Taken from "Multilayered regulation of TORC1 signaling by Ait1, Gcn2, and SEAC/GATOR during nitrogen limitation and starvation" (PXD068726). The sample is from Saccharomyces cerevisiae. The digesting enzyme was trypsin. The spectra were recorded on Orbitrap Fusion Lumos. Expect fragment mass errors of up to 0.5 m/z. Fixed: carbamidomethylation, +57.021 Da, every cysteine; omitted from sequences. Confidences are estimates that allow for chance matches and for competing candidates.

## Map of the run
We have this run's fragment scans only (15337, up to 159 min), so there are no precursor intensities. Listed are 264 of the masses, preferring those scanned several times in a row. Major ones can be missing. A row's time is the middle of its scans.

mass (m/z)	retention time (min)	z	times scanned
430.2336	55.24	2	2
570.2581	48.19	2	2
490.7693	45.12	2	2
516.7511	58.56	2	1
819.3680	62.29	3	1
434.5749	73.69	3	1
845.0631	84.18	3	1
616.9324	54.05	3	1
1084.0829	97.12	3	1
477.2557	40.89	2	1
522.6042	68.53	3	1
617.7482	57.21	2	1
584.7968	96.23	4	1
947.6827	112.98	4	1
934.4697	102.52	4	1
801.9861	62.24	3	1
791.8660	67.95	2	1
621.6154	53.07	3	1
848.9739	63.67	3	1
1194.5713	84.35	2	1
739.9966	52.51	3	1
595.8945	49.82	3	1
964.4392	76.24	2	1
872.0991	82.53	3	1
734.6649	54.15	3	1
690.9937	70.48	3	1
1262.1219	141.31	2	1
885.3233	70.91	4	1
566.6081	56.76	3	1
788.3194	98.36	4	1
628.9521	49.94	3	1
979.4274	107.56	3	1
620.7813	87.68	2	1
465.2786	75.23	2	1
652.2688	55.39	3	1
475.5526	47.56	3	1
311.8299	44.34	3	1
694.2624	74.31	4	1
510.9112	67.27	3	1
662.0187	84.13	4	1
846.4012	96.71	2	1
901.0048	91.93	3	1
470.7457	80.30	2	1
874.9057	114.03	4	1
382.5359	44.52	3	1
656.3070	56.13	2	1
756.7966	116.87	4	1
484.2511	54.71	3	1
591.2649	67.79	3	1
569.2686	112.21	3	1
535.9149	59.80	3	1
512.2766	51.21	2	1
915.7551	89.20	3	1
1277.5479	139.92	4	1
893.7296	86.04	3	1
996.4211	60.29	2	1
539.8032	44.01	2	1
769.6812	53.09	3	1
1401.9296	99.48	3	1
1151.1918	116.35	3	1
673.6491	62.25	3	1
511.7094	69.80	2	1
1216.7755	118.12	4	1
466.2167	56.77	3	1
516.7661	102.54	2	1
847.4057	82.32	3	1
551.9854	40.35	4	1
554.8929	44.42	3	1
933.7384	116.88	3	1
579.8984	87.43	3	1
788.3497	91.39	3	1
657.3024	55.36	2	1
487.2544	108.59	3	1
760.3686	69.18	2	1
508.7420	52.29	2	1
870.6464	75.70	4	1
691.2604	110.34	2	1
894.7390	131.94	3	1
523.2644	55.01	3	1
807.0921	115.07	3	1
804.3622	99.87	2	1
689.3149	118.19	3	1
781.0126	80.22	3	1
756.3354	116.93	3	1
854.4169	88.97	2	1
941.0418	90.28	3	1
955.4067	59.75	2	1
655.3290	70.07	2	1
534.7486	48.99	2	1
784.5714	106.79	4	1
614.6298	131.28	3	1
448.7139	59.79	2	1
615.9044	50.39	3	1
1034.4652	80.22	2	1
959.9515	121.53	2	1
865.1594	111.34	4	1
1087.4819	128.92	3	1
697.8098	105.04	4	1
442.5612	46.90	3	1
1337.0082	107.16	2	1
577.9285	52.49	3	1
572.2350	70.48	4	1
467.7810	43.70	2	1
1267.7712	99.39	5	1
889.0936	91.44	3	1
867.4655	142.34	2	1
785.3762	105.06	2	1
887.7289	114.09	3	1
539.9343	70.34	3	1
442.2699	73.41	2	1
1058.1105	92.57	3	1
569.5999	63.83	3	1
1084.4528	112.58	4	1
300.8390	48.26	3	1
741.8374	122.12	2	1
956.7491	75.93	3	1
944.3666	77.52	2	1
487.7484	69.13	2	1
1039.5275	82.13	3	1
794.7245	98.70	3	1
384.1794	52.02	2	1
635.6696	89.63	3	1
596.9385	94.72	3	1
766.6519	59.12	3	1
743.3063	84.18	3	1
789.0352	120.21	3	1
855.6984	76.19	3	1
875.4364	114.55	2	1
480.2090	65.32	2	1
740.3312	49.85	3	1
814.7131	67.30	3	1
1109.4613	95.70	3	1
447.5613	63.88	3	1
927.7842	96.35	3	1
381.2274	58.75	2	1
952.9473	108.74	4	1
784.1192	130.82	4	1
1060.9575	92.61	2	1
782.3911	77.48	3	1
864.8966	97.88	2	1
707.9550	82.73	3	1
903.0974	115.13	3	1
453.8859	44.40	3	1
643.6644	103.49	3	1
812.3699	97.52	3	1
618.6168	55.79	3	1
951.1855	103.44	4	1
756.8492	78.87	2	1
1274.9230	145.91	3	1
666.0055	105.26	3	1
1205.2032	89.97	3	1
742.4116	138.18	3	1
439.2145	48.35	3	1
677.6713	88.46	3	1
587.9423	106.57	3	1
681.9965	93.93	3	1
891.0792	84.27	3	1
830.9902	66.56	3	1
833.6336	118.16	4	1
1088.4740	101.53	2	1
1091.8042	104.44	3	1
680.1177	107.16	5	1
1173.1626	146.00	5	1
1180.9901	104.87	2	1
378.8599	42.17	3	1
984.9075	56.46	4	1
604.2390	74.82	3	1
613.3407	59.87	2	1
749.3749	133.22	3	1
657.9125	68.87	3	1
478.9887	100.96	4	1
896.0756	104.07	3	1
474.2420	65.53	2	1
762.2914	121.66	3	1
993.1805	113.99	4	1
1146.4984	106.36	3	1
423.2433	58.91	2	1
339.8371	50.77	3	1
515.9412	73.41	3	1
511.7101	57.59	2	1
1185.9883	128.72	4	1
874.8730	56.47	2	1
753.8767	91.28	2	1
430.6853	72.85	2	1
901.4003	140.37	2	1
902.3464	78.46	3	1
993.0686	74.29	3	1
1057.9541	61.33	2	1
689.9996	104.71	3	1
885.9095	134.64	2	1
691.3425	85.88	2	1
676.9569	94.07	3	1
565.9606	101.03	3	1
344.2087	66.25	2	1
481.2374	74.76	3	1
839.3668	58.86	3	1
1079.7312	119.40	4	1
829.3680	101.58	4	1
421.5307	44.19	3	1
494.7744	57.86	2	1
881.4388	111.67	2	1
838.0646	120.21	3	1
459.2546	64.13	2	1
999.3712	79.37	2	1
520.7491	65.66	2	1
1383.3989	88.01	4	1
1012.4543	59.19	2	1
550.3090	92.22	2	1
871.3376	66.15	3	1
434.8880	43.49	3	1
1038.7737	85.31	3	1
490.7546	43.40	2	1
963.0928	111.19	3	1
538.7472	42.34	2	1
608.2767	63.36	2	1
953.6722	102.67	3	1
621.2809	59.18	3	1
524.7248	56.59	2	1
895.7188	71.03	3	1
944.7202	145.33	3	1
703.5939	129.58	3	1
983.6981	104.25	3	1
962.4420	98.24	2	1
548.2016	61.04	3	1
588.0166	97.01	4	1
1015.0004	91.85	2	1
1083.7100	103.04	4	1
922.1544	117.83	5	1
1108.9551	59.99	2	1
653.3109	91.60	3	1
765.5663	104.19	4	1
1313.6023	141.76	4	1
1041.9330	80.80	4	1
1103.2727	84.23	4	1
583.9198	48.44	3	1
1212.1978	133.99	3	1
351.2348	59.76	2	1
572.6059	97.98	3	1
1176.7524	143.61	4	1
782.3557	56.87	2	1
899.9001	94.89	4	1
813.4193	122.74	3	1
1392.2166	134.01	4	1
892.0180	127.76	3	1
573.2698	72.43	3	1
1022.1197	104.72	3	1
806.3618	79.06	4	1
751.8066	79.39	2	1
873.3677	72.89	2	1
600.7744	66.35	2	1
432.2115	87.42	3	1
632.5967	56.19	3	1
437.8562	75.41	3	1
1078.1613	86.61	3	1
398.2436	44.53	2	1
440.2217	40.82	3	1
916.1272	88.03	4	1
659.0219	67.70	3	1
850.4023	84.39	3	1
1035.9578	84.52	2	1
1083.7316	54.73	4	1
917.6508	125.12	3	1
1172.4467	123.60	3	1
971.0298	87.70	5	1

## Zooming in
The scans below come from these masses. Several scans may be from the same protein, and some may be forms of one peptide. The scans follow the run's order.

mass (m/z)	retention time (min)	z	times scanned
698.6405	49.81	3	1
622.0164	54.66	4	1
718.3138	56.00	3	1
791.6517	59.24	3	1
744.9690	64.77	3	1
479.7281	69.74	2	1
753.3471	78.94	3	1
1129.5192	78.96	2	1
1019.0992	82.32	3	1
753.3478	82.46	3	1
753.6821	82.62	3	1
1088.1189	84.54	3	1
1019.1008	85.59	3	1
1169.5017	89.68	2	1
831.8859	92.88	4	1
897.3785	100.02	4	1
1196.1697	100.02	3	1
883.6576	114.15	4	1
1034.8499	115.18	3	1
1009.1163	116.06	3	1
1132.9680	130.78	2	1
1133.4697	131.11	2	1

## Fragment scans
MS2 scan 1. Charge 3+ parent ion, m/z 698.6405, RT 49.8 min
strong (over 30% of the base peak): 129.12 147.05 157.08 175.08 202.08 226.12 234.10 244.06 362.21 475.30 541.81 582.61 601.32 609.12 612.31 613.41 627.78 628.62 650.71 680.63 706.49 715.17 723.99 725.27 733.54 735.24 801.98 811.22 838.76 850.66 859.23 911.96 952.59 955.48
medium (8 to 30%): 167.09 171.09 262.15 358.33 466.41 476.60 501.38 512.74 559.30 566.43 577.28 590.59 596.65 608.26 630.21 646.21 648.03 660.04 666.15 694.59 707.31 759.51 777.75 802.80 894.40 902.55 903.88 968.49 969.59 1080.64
Call: SSSNSSSS(+79.97)GHQNEIHIGASK
Reliability: 0.50
Alternatives: SSSNSSS(+79.97)SGHQNEIHIGASK - 0.30; SSSNSS(+79.97)SSGHQNEIHIGASK - 0.10; SSSNS(+79.97)SSSGHQNEIHIGASK - 0.10
The peaks do not settle the modification site.
Source protein: Sorting nexin-41 (SNX41, Q04053)
Ions assigned for the leading candidate: 147.05 = y1, 234.10 = y2, 362.21 = y4, 475.30 = y5, 612.31 = y6, 725.27 = y7, 968.49 = y9, 646.21 = y12++, 175.08 = b2, 262.15 = b3, 723.99 = y14-H3PO4++, 244.06 = b3-H2O, 608.26 = y11-H2O++ or y18-H3PO4+++, 666.15 = prec-H3PO4+++

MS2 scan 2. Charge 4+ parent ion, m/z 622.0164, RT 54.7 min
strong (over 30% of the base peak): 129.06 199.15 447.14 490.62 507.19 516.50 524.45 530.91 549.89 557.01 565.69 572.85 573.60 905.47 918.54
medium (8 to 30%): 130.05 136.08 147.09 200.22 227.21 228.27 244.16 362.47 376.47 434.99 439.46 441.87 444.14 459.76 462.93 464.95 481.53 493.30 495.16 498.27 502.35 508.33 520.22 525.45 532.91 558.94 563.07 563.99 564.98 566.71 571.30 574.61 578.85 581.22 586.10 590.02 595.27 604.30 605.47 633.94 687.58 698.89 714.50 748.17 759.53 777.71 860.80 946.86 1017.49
Call: MGSTS(+79.97)ATSKENT(+79.97)PEQDDVATKK
Reliability: 0.25
Alternatives: MGSTSATS(+79.97)KENT(+79.97)PEQDDVATKK - 0.20; MGST(+79.97)SATSKENT(+79.97)PEQDDVATKK - 0.15; MGSTSAT(+79.97)SKENT(+79.97)PEQDDVATKK - 0.15; none of these - 0.25
The peaks do not settle the modification site.
Source protein: DNA topoisomerase 2 (TOP2, P06786), if the peptide is right
Ions assigned for the leading candidate: 147.09 = y1, 447.14 = y4, 565.69 = y10++, 777.71 = y13++, 530.91 = b10++, 129.06 = y1-H2O, 578.85 = b11-H2O++

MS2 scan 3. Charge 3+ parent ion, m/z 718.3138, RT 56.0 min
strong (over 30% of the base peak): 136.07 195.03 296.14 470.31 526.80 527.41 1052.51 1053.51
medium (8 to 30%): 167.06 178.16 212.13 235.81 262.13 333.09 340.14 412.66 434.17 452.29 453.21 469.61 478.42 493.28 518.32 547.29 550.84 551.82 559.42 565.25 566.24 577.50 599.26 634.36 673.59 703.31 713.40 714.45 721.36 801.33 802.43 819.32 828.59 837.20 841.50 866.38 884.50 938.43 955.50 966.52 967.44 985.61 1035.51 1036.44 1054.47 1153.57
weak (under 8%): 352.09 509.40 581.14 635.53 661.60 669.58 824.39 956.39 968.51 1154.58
Call: GHTSS(+79.97)ISSYTPNQNEHASR
Reliability: 0.40
Alternatives: GHTS(+79.97)SISSYTPNQNEHASR - 0.40; GHTSSIS(+79.97)SYTPNQNEHASR - 0.05; GHTSSISS(+79.97)YTPNQNEHASR - 0.05
The peaks do not settle the modification site.
Source protein: COPII coat assembly protein SEC16 (SEC16, P48415)
Ions assigned for the leading candidate: 262.13 = y2, 333.09 = y3, 470.31 = y4, 235.81 = y4++, 599.26 = y5, 713.40 = y6, 841.50 = y7, 955.50 = y8, 478.42 = y8++, 1052.51 = y9, 526.80 = y9++, 1153.57 = y10, 577.50 = y10++, 195.03 = b2, 296.14 = b3, 824.39 = y7-NH3, 938.43 = y8-NH3, 1035.51 = y9-NH3, 565.25 = b6-H3PO4, 819.32 = b8-H2O, 550.84 = b11-H3PO4++, 167.06 = a2 or y3++, 452.29 = y4-H2O or b5-H3PO4, 837.20 = b8 or y15-H3PO4++, 136.07 = immonium Y, 714.45 = y6 isotope, 956.39 = y8 isotope, 1036.44 = y9-NH3 isotope, 1053.51 = y9 isotope, 1154.58 = y10 isotope

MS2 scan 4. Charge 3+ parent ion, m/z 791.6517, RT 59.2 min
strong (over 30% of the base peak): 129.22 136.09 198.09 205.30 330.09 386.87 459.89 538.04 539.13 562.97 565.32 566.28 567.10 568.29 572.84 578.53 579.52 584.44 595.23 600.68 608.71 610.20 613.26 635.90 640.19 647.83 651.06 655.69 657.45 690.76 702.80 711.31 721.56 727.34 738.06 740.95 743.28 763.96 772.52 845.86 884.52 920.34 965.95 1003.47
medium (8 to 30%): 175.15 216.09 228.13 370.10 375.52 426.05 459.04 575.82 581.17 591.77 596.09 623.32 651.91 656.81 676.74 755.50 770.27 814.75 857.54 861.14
Call: M(+15.99)GSTSATSKENT(+79.97)PEQDDVAT(+79.97)K
Reliability: 0.15
Alternatives: M(+15.99)GS(+79.97)TSATSKENTPEQDDVAT(+79.97)K - 0.05; M(+15.99)GS(+79.97)TSATSKENT(+79.97)PEQDDVATK - 0.05; none of these - 0.75
The peaks do not settle the modification site.
Source protein: DNA topoisomerase 2 (TOP2, P06786), if the peptide is right
Ions assigned for the leading candidate: 613.26 = y5, 861.14 = y14++, 623.32 = y10-H2O++, 814.75 = b15-H2O++ or b15-NH3++

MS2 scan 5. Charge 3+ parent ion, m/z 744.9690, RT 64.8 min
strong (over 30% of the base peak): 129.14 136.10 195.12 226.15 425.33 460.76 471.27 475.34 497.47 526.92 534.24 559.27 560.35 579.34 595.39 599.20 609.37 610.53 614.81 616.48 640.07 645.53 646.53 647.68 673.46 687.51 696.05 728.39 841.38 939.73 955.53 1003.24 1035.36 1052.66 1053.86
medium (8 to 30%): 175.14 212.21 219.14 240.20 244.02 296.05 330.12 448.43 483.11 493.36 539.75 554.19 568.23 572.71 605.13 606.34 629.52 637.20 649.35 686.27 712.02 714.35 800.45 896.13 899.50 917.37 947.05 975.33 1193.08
Call: GHTS(+79.97)SISSYT(+79.97)PNQNEHASR
Reliability: 0.25
Alternatives: GHTSS(+79.97)ISSYT(+79.97)PNQNEHASR - 0.20; GHTS(+79.97)S(+79.97)ISSYTPNQNEHASR - 0.10; GHTSSISS(+79.97)YT(+79.97)PNQNEHASR - 0.10; none of these - 0.35
The peaks do not settle the modification site.
Source protein: COPII coat assembly protein SEC16 (SEC16, P48415), if the peptide is right
Ions assigned for the leading candidate: 175.14 = y1, 599.20 = y5, 841.38 = y7, 955.53 = y8, 1052.66 = y9, 526.92 = y9++, 195.12 = b2, 296.05 = b3, 640.07 = b11++, 244.02 = y2-H2O, 568.23 = y10-H3PO4++, 712.02 = b13-H3PO4++, 136.10 = immonium Y, 1053.86 = y9 isotope

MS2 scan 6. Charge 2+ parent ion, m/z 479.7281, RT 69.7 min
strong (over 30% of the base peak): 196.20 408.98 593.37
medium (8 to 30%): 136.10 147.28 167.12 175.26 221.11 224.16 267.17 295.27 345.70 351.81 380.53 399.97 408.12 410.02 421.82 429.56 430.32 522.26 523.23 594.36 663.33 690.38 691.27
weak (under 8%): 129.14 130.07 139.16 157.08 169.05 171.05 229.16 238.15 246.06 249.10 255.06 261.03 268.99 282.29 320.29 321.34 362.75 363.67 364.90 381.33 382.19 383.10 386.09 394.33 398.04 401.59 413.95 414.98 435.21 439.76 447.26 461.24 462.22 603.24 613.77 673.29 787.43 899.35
Call: TS(+79.97)PAIYAR
Reliability: 0.90
Alternatives: T(+79.97)SPAIYAR - 0.10
The peaks do not settle the modification site.
Source protein: COPII coat assembly protein SEC16 (SEC16, P48415)
Ions assigned for the leading candidate: 246.06 = y2, 522.26 = y4, 593.37 = y5, 690.38 = y6, 345.70 = y6++, 268.99 = b2, 157.08 = y1-H2O, 229.16 = y2-NH3, 673.29 = y6-NH3, 171.05 = b2-H3PO4, 136.10 = immonium Y, 523.23 = y4 isotope, 594.36 = y5 isotope

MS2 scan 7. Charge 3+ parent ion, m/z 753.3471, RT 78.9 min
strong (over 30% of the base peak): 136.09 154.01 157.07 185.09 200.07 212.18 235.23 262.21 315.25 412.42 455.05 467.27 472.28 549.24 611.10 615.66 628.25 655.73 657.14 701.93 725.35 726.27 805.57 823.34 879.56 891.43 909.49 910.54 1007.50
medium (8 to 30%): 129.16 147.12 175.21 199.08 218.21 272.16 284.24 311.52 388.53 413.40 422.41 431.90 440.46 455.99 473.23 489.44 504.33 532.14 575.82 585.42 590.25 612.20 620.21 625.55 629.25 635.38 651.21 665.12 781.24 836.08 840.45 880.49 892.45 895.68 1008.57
Call: TSPSPTGPNPNNSPSPSS(+79.97)PISR
Reliability: 0.80
Alternatives: TSPSPTGPNPNNSPSPS(+79.97)SPISR - 0.10
The peaks do not settle the modification site.
Source protein: COPII coat assembly protein SEC16 (SEC16, P48415)
Ions assigned for the leading candidate: 175.21 = y1, 262.21 = y2, 472.28 = y4, 726.27 = y6, 823.34 = y7, 412.42 = y7++, 1007.50 = y9, 504.33 = y9++, 628.25 = b7, 157.07 = y1-H2O, 909.49 = y9-H3PO4, 725.35 = b8 or y7-H3PO4, 473.23 = y4 isotope, 910.54 = y9-H3PO4 isotope, 1008.57 = y9 isotope

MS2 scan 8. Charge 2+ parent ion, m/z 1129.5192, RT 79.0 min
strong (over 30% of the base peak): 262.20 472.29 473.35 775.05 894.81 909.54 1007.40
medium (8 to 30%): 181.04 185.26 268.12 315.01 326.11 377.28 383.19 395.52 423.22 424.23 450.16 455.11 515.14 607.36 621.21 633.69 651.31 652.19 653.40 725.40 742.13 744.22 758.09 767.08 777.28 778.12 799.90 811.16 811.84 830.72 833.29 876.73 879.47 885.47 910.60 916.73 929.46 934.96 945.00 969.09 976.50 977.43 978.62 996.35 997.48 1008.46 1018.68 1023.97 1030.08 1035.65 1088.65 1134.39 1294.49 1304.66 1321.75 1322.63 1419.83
Call: TSPSPTGPNPNNSPSPSS(+79.97)PISR
Reliability: 0.65
Alternatives: TSPSPTGPNPNNSPS(+79.97)PSSPISR - 0.20; TSPSPTGPNPNNSPSPS(+79.97)SPISR - 0.10
The peaks do not settle the modification site.
Source protein: COPII coat assembly protein SEC16 (SEC16, P48415)
Ions assigned for the leading candidate: 262.20 = y2, 472.29 = y4, 1007.40 = y9, 1322.63 = y12, 1035.65 = y20++, 909.54 = y9-H3PO4, 1321.75 = y13-H3PO4, 1030.08 = y21-H3PO4++, 268.12 = b3-H2O, 725.40 = b8 or y7-H3PO4, 894.81 = y17++ or y18-H3PO4++, 473.35 = y4 isotope, 910.60 = y9-H3PO4 isotope, 1008.46 = y9 isotope

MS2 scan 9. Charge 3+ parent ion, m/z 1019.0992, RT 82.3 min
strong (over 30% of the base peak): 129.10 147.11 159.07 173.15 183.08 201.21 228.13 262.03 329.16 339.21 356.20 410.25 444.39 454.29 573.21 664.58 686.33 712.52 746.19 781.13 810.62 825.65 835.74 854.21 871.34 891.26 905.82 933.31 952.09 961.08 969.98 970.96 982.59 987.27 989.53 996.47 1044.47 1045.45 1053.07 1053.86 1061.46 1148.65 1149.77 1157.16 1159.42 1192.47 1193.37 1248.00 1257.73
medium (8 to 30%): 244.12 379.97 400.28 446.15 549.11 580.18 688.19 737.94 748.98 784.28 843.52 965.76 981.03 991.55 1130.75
Call: SLSSAQSSSSGPSSSSEEDDSRDIES(+79.97)LDK selected as M+1
Reliability: 0.90
Alternatives: SLSSAQSSSSGPSSSSEEDDS(+79.97)RDIESLDK selected as M+1 - 0.05
The peaks do not settle the modification site.
Source protein: 3-hydroxy-3-methylglutaryl-coenzyme A reductase 1 (HMG1, P12683)
Ions assigned for the leading candidate: 147.11 = y1, 262.03 = y2, 784.28 = y6, 1257.73 = y10, 201.21 = b2, 446.15 = b5, 1192.47 = b24++, 129.10 = y1-H2O, 244.12 = y2-H2O, 444.39 = y4-H3PO4, 981.03 = y17-H2O++, 991.55 = b21-H2O++, 173.15 = a2

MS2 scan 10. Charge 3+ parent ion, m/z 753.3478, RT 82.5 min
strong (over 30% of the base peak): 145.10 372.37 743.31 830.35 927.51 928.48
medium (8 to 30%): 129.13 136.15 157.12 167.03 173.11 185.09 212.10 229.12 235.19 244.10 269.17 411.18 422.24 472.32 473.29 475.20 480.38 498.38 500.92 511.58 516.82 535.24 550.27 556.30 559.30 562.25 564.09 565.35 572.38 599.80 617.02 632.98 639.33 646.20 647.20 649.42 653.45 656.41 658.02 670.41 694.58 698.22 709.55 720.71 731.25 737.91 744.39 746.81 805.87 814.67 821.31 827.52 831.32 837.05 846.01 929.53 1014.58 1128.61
Call: TS(+79.97)PSPTGPNPNNSPSPSSPISR
Reliability: 0.45
Alternatives: TSPS(+79.97)PTGPNPNNSPSPSSPISR - 0.35; TSPSPT(+79.97)GPNPNNSPSPSSPISR - 0.10; T(+79.97)SPSPTGPNPNNSPSPSSPISR - 0.10
The peaks do not settle the modification site.
Source protein: COPII coat assembly protein SEC16 (SEC16, P48415)
Ions assigned for the leading candidate: 472.32 = y4, 559.30 = y5, 646.20 = y6, 743.31 = y7, 372.37 = y7++, 830.35 = y8, 927.51 = y9, 1014.58 = y10, 1128.61 = y11, 670.41 = y13++, 269.17 = b2, 550.27 = b5, 157.12 = y1-H2O, 244.10 = y2-H2O, 821.31 = b9-H3PO4, 516.82 = b11-H3PO4++, 709.55 = b15-H3PO4++, 720.71 = prec-H3PO4+++, 744.39 = y7 isotope, 831.32 = y8 isotope, 928.48 = y9 isotope

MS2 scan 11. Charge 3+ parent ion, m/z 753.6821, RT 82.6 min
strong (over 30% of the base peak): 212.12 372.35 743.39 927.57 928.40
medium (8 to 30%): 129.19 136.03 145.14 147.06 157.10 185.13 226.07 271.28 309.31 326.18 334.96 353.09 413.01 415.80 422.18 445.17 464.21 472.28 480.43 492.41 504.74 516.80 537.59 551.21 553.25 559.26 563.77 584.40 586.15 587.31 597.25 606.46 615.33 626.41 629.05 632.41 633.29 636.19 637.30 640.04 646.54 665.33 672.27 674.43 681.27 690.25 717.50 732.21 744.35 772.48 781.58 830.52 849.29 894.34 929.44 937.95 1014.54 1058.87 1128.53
Call: TSPS(+79.97)PTGPNPNNSPSPSSPISR selected as M+1
Reliability: 0.50
Alternatives: TS(+79.97)PSPTGPNPNNSPSPSSPISR selected as M+1 - 0.30; T(+79.97)SPSPTGPNPNNSPSPSSPISR selected as M+1 - 0.05; none of these - 0.15
The peaks do not settle the modification site.
Source protein: COPII coat assembly protein SEC16 (SEC16, P48415)
Ions assigned for the leading candidate: 472.28 = y4, 559.26 = y5, 646.54 = y6, 743.39 = y7, 372.35 = y7++, 830.52 = y8, 927.57 = y9, 1014.54 = y10, 1128.53 = y11, 157.10 = y1-H2O, 553.25 = b6-H3PO4, 633.29 = b6-H2O, 690.25 = b7-H2O, 516.80 = b11-H3PO4++, 744.35 = y7 isotope, 928.40 = y9 isotope

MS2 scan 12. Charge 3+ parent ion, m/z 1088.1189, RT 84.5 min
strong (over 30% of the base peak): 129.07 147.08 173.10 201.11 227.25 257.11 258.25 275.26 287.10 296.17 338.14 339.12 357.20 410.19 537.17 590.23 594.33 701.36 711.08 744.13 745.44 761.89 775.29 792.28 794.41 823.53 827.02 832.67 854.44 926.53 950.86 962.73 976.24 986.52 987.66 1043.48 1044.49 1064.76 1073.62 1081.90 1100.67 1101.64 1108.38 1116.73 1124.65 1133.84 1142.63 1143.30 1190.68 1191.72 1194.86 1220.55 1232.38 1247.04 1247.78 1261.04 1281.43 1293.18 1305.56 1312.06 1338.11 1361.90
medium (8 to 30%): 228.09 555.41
Call: SLSS(+79.97)AQSSSSGPS(+79.97)SSSEEDDSRDIESLDKK
Reliability: 0.05
Alternatives: SLSS(+79.97)AQSSSSGPSS(+79.97)SSEEDDSRDIESLDKK - 0.05; SLS(+79.97)SAQSSSSGPS(+79.97)SSSEEDDSRDIESLDKK - 0.05; SLS(+79.97)SAQSSSSGPSS(+79.97)SSEEDDSRDIESLDKK - 0.05; none of these - 0.80
The peaks do not settle the modification site.
Source protein: 3-hydroxy-3-methylglutaryl-coenzyme A reductase 1 (HMG1, P12683), if the peptide is right
Ions assigned for the leading candidate: 147.08 = y1, 275.26 = y2, 590.23 = y5, 832.67 = y7, 1190.68 = y10, 201.11 = b2, 129.07 = y1-H2O, 357.20 = b4-H3PO4, 173.10 = a2

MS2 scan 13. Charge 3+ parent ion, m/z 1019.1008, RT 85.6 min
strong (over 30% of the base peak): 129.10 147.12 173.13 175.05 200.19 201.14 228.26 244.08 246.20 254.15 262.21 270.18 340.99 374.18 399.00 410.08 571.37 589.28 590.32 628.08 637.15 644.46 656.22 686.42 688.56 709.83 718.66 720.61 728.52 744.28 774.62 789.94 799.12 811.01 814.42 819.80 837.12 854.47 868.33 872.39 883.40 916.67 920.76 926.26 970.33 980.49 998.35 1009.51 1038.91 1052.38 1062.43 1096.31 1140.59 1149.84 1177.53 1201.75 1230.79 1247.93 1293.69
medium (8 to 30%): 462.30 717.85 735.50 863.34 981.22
Call: SLS(+79.97)SAQSSSSGPSSSSEEDDSRDIESLDK selected as M+1
Reliability: 0.20
Alternatives: SLSS(+79.97)AQSSSSGPSSSSEEDDSRDIESLDK selected as M+1 - 0.15; SLSSAQS(+79.97)SSSGPSSSSEEDDSRDIESLDK selected as M+1 - 0.10; SLSSAQSSS(+79.97)SGPSSSSEEDDSRDIESLDK selected as M+1 - 0.10; none of these - 0.45
The peaks do not settle the modification site.
Source protein: 3-hydroxy-3-methylglutaryl-coenzyme A reductase 1 (HMG1, P12683), if the peptide is right
Ions assigned for the leading candidate: 147.12 = y1, 262.21 = y2, 462.30 = y4, 1062.43 = y9, 1177.53 = y10, 863.34 = y15++, 998.35 = y18++, 201.14 = b2, 129.10 = y1-H2O, 270.18 = b3-H3PO4, 173.13 = a2

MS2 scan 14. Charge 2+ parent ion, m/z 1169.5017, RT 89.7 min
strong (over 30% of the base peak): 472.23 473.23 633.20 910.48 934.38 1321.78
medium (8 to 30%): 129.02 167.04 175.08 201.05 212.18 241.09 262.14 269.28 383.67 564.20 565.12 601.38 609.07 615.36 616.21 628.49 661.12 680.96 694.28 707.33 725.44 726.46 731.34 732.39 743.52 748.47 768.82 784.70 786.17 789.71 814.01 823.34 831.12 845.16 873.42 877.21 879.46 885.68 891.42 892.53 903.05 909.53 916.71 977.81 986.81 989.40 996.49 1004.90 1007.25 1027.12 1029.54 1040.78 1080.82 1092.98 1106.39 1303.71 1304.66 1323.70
Call: TS(+79.97)PSPTGPNPNNSPSPSS(+79.97)PISR
Reliability: 0.35
Alternatives: TSPS(+79.97)PTGPNPNNSPSPSS(+79.97)PISR - 0.25; TS(+79.97)PSPTGPNPNNSPS(+79.97)PSSPISR - 0.05; TSPSPT(+79.97)GPNPNNSPSPSS(+79.97)PISR - 0.05; none of these - 0.30
The peaks do not settle the modification site.
Source protein: COPII coat assembly protein SEC16 (SEC16, P48415), if the peptide is right
Ions assigned for the leading candidate: 175.08 = y1, 262.14 = y2, 472.23 = y4, 726.46 = y6, 823.34 = y7, 910.48 = y8, 1007.25 = y9, 269.28 = b2, 725.44 = y7-H3PO4, 909.53 = y9-H3PO4, 989.40 = y9-H2O, 996.49 = y10-H3PO4, 1321.78 = y13-H3PO4, 934.38 = y18-H2O++, 633.20 = b6-H2O, 707.33 = b8-H3PO4, 241.09 = a2, 891.42 = a9, 473.23 = y4 isotope

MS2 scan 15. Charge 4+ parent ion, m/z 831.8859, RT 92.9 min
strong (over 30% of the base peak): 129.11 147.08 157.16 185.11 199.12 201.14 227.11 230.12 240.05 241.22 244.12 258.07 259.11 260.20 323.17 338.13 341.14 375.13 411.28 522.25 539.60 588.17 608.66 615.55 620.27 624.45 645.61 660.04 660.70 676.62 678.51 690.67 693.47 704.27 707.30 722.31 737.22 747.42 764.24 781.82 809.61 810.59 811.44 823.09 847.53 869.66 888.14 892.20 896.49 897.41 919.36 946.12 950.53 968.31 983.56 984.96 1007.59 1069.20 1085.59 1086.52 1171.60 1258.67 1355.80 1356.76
Call: EKT(+79.97)PSVSETKTEEEENAPSSTSSSSIFDIK
Reliability: 0.50
Alternatives: EKTPSVS(+79.97)ETKTEEEENAPSSTSSSSIFDIK - 0.20; EKTPS(+79.97)VSETKTEEEENAPSSTSSSSIFDIK - 0.20; EKTPSVSET(+79.97)KTEEEENAPSSTSSSSIFDIK - 0.05
The peaks do not settle the modification site.
Source protein: DNA topoisomerase 2 (TOP2, P06786)
Ions assigned for the leading candidate: 147.08 = y1, 260.20 = y2, 375.13 = y3, 522.25 = y4, 896.49 = y8, 983.56 = y9, 1171.60 = y11, 1355.80 = y13, 258.07 = b2, 129.11 = y1-H2O, 341.14 = b3-H3PO4, 984.96 = b18-H3PO4++, 230.12 = a2, 722.31 = b6 or y6, 897.41 = y8 isotope, 1356.76 = y13 isotope

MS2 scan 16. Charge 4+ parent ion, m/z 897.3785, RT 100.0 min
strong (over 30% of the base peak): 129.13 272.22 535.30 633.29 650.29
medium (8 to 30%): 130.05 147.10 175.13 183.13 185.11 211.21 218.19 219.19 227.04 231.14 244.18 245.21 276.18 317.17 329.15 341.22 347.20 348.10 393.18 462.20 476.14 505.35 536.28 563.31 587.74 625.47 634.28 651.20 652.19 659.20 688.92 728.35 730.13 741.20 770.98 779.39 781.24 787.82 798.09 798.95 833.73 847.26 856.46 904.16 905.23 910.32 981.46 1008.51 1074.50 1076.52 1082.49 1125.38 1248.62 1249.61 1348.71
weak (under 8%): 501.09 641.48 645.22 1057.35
Call: AFKPLESDADKYNDVIEDES(+79.97)DDDNMSTDEAK
Reliability: 0.80
Alternatives: none of these - 0.20
Source protein: COPII coat assembly protein SEC16 (SEC16, P48415), if the peptide is right
Ions assigned: 147.10 = y1, 218.19 = y2, 462.20 = y4, 650.29 = y6, 781.24 = y7, 1125.38 = y10, 1074.50 = b10, 798.09 = b14++, 847.26 = b15++, 904.16 = b16++, 129.13 = y1-H2O, 633.29 = y6-NH3, 1057.35 = b10-NH3, 329.15 = b3-H2O or y3-H2O, 347.20 = y3 or b3, 563.31 = y5 or y10++, 634.28 = y6-NH3 isotope, 651.20 = y6 isotope

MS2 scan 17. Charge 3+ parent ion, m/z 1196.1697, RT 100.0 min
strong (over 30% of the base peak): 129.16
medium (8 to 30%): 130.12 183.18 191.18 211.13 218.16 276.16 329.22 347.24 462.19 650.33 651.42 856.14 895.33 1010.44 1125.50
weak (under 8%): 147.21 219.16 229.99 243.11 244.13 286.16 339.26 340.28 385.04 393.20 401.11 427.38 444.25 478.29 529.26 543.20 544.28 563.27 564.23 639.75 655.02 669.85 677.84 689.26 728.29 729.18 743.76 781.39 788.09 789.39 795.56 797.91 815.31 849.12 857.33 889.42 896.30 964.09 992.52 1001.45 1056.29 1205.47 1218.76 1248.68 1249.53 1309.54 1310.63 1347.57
Call: AFKPLESDADKYNDVIEDES(+79.97)DDDNMSTDEAK
Reliability: 0.80
Alternatives: AFKPLES(+79.97)DADKYNDVIEDESDDDNMSTDEAK - 0.05
The peaks do not settle the modification site.
Source protein: COPII coat assembly protein SEC16 (SEC16, P48415)
Ions assigned for the leading candidate: 147.21 = y1, 218.16 = y2, 462.19 = y4, 563.27 = y5, 650.33 = y6, 781.39 = y7, 895.33 = y8, 1010.44 = y9, 1125.50 = y10, 797.91 = b14++, 129.16 = y1-H2O, 992.52 = y9-H2O, 1309.54 = y12-H3PO4, 191.18 = a2, 329.22 = b3-H2O or y3-H2O, 347.24 = y3 or b3, 896.30 = y8 isotope

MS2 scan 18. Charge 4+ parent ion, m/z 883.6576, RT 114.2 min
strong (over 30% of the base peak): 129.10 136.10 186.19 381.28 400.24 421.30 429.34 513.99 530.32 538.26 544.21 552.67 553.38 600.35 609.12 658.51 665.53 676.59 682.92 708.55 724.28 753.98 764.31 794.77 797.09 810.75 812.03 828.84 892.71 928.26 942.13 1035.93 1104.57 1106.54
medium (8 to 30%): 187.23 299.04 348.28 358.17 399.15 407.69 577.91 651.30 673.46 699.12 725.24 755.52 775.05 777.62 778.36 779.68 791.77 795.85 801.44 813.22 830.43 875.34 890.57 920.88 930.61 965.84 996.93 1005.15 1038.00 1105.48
Call: SDVPPVSSSTNIS(+79.97)PANET(+79.97)QLEIPDTQELHHK selected as M+1
Reliability: 0.25
Alternatives: SDVPPVSS(+79.97)STNIS(+79.97)PANETQLEIPDTQELHHK selected as M+1 - 0.10; SDVPPVSSS(+79.97)TNIS(+79.97)PANETQLEIPDTQELHHK selected as M+1 - 0.10; SDVPPVS(+79.97)SSTNIS(+79.97)PANETQLEIPDTQELHHK selected as M+1 - 0.10; none of these - 0.45
The peaks do not settle the modification site.
Source protein: COPII coat assembly protein SEC16 (SEC16, P48415), if the peptide is right
Ions assigned for the leading candidate: 421.30 = y3, 1104.57 = y9, 399.15 = b4, 129.10 = y1-H2O, 875.34 = y7-NH3, 892.71 = y7 or y22+++, 1105.48 = y9 isotope

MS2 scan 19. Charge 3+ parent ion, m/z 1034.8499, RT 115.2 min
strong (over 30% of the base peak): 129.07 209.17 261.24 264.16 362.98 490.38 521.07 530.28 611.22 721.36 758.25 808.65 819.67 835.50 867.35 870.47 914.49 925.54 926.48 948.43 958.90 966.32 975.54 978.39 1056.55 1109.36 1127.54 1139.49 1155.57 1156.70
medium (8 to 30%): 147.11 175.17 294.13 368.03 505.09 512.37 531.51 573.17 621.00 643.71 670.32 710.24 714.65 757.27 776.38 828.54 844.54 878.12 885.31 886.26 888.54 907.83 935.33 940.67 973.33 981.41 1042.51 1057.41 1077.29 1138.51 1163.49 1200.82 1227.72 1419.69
Call: HATQYGLNNGVPPVS(+79.97)PYGQATINLPTANK
Reliability: 0.90
Alternatives: HATQYGLNNGVPPVSPY(+79.97)GQATINLPTANK - 0.05
The peaks do not settle the modification site.
Source protein: COPII coat assembly protein SEC16 (SEC16, P48415)
Ions assigned for the leading candidate: 147.11 = y1, 261.24 = y2, 530.28 = y5, 870.47 = y8, 1042.51 = y10, 1227.72 = y12, 1109.36 = y21++, 209.17 = b2, 885.31 = b8, 1056.55 = b10, 1155.57 = b11, 808.65 = b15++, 129.07 = y1-H2O, 512.37 = y5-H2O, 981.41 = b9-H2O, 1138.51 = b11-NH3, 1057.41 = b10 isotope

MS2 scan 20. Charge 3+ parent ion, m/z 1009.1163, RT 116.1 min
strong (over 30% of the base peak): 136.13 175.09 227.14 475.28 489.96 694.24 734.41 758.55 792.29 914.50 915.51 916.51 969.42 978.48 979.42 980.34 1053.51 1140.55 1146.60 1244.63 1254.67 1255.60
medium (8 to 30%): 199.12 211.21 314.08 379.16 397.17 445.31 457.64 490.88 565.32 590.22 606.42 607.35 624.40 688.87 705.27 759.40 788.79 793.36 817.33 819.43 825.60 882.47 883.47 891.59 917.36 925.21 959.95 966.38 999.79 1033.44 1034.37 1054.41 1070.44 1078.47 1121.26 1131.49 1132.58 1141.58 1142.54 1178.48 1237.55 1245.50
Call: AAS(+79.97)HSEEPLELPESTINSSFNDDSVNR
Reliability: 0.50
Alternatives: AASHS(+79.97)EEPLELPESTINSSFNDDSVNR - 0.50
The peaks do not settle the modification site.
Source protein: COPII coat assembly protein SEC16 (SEC16, P48415)
Ions assigned for the leading candidate: 175.09 = y1, 475.28 = y4, 590.22 = y5, 705.27 = y6, 819.43 = y7, 966.38 = y8, 1053.51 = y9, 1140.55 = y10, 1254.67 = y11, 891.59 = y16++, 792.29 = b7, 445.31 = b8++, 1131.49 = b10, 1244.63 = b11, 882.47 = y16-H2O++, 565.32 = b6-H3PO4, 694.24 = b7-H3PO4, 1033.44 = b10-H3PO4, 1146.60 = b11-H3PO4, 793.36 = b7 isotope, 1034.37 = b10-H3PO4 isotope, 1054.41 = y9 isotope, 1132.58 = b10 isotope, 1141.58 = y10 isotope, 1245.50 = b11 isotope, 1255.60 = y11 isotope

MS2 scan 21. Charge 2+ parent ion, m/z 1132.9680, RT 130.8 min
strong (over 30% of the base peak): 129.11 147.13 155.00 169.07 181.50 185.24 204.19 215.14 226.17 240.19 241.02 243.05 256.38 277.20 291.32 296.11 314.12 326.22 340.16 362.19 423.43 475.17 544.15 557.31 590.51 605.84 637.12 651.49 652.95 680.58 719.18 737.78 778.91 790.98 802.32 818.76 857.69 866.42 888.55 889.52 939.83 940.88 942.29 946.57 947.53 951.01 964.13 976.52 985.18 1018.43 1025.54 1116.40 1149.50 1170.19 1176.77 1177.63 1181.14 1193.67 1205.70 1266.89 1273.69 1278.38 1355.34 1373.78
Call: EIAAFPM(+15.99)LEMS(+79.97)DDENNASGK
Reliability: 0.95
Source protein: ATP-dependent RNA helicase DBP10 (DBP10, Q12389)
Ions assigned: 147.13 = y1, 204.19 = y2, 291.32 = y3, 362.19 = y4, 590.51 = y6, 719.18 = y7, 1116.40 = y10, 940.88 = y16++, 976.52 = y17++, 243.05 = b2, 314.12 = b3, 129.11 = y1-H2O, 1278.38 = y12-H3PO4, 296.11 = b3-H2O, 215.14 = a2, 1018.43 = b9 or y10-H3PO4, 1149.50 = b10 or y11-H3PO4

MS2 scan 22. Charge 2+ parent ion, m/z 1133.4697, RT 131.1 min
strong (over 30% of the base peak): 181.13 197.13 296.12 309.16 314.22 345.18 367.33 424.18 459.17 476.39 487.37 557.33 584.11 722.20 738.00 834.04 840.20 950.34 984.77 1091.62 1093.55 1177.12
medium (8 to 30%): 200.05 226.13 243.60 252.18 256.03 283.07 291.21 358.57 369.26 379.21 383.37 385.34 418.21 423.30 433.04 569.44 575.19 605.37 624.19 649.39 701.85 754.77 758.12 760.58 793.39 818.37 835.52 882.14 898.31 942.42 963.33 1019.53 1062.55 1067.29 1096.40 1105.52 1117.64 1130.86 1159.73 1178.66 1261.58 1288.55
Call: EIAAFPM(+15.99)LEMS(+79.97)DDENNASGK selected as M+1
Reliability: 0.25
Alternatives: EIAAFPMLEM(+15.99)S(+79.97)DDENNASGK selected as M+1 - 0.20; EIAAFPMLEM(+15.99)SDDENNAS(+79.97)GK selected as M+1 - 0.05; none of these - 0.50
The peaks do not settle the modification site.
Source protein: ATP-dependent RNA helicase DBP10 (DBP10, Q12389), if the peptide is right
Ions assigned for the leading candidate: 291.21 = y3, 476.39 = y5, 624.19 = y11++, 314.22 = b3, 385.34 = b4, 1019.53 = y19-H3PO4++, 296.12 = b3-H2O, 367.33 = b4-H2O

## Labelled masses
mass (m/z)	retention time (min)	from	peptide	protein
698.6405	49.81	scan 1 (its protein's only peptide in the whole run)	SSSNSSSS(+79.97)GHQNEIHIGASK (site uncertain)	SNX41 (rests on one peptide)
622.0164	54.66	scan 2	MGSTS(+79.97)ATSKENT(+79.97)PEQDDVATKK (only a guess)	TOP2, if the peptide is right
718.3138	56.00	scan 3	GHTSS(+79.97)ISSYTPNQNEHASR (site uncertain)	SEC16
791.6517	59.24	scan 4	M(+15.99)GSTSATSKENT(+79.97)PEQDDVAT(+79.97)K (only a guess)	TOP2, if the peptide is right
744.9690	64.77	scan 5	GHTS(+79.97)SISSYT(+79.97)PNQNEHASR (only a guess)	SEC16, if the peptide is right
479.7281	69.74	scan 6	TS(+79.97)PAIYAR (site uncertain)	SEC16
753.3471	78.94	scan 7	TSPSPTGPNPNNSPSPSS(+79.97)PISR (site uncertain)	SEC16
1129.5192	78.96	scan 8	TSPSPTGPNPNNSPSPSS(+79.97)PISR (site uncertain)	SEC16
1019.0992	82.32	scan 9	SLSSAQSSSSGPSSSSEEDDSRDIES(+79.97)LDK selected as M+1 (site uncertain)	HMG1
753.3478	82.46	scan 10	TS(+79.97)PSPTGPNPNNSPSPSSPISR (site uncertain)	SEC16
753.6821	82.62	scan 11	TSPS(+79.97)PTGPNPNNSPSPSSPISR selected as M+1 (site uncertain)	SEC16
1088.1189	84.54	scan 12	SLSS(+79.97)AQSSSSGPS(+79.97)SSSEEDDSRDIESLDKK (only a guess)	HMG1, if the peptide is right
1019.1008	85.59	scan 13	SLS(+79.97)SAQSSSSGPSSSSEEDDSRDIESLDK selected as M+1 (only a guess)	HMG1, if the peptide is right
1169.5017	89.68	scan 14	TS(+79.97)PSPTGPNPNNSPSPSS(+79.97)PISR (only a guess)	SEC16, if the peptide is right
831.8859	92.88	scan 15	EKT(+79.97)PSVSETKTEEEENAPSSTSSSSIFDIK (site uncertain)	TOP2
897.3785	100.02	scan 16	AFKPLESDADKYNDVIEDES(+79.97)DDDNMSTDEAK (uncertain)	SEC16, if the peptide is right
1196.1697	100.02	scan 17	AFKPLESDADKYNDVIEDES(+79.97)DDDNMSTDEAK (site uncertain)	SEC16
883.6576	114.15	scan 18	SDVPPVSSSTNIS(+79.97)PANET(+79.97)QLEIPDTQELHHK selected as M+1 (only a guess)	SEC16, if the peptide is right
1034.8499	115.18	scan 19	HATQYGLNNGVPPVS(+79.97)PYGQATINLPTANK (site uncertain)	SEC16
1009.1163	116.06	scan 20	AAS(+79.97)HSEEPLELPESTINSSFNDDSVNR (site uncertain)	SEC16
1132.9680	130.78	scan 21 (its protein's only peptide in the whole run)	EIAAFPM(+15.99)LEMS(+79.97)DDENNASGK	DBP10 (rests on one peptide)
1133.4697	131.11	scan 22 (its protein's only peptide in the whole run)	EIAAFPM(+15.99)LEMS(+79.97)DDENNASGK selected as M+1 (only a guess)	DBP10, if the peptide is right (rests on one peptide)

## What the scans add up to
- Scans 3, 6, 7, 8, 10, 11, 17, 19 and 20: 6 peptides of COPII coat assembly protein SEC16 (SEC16, P48415). These scans cover residues 26-52, 773-801, 837-855, 1886-1893, 1967-1997 and 2127-2148 of its 2195 residues. Scans 5, 14, 16 and 18 may belong here too.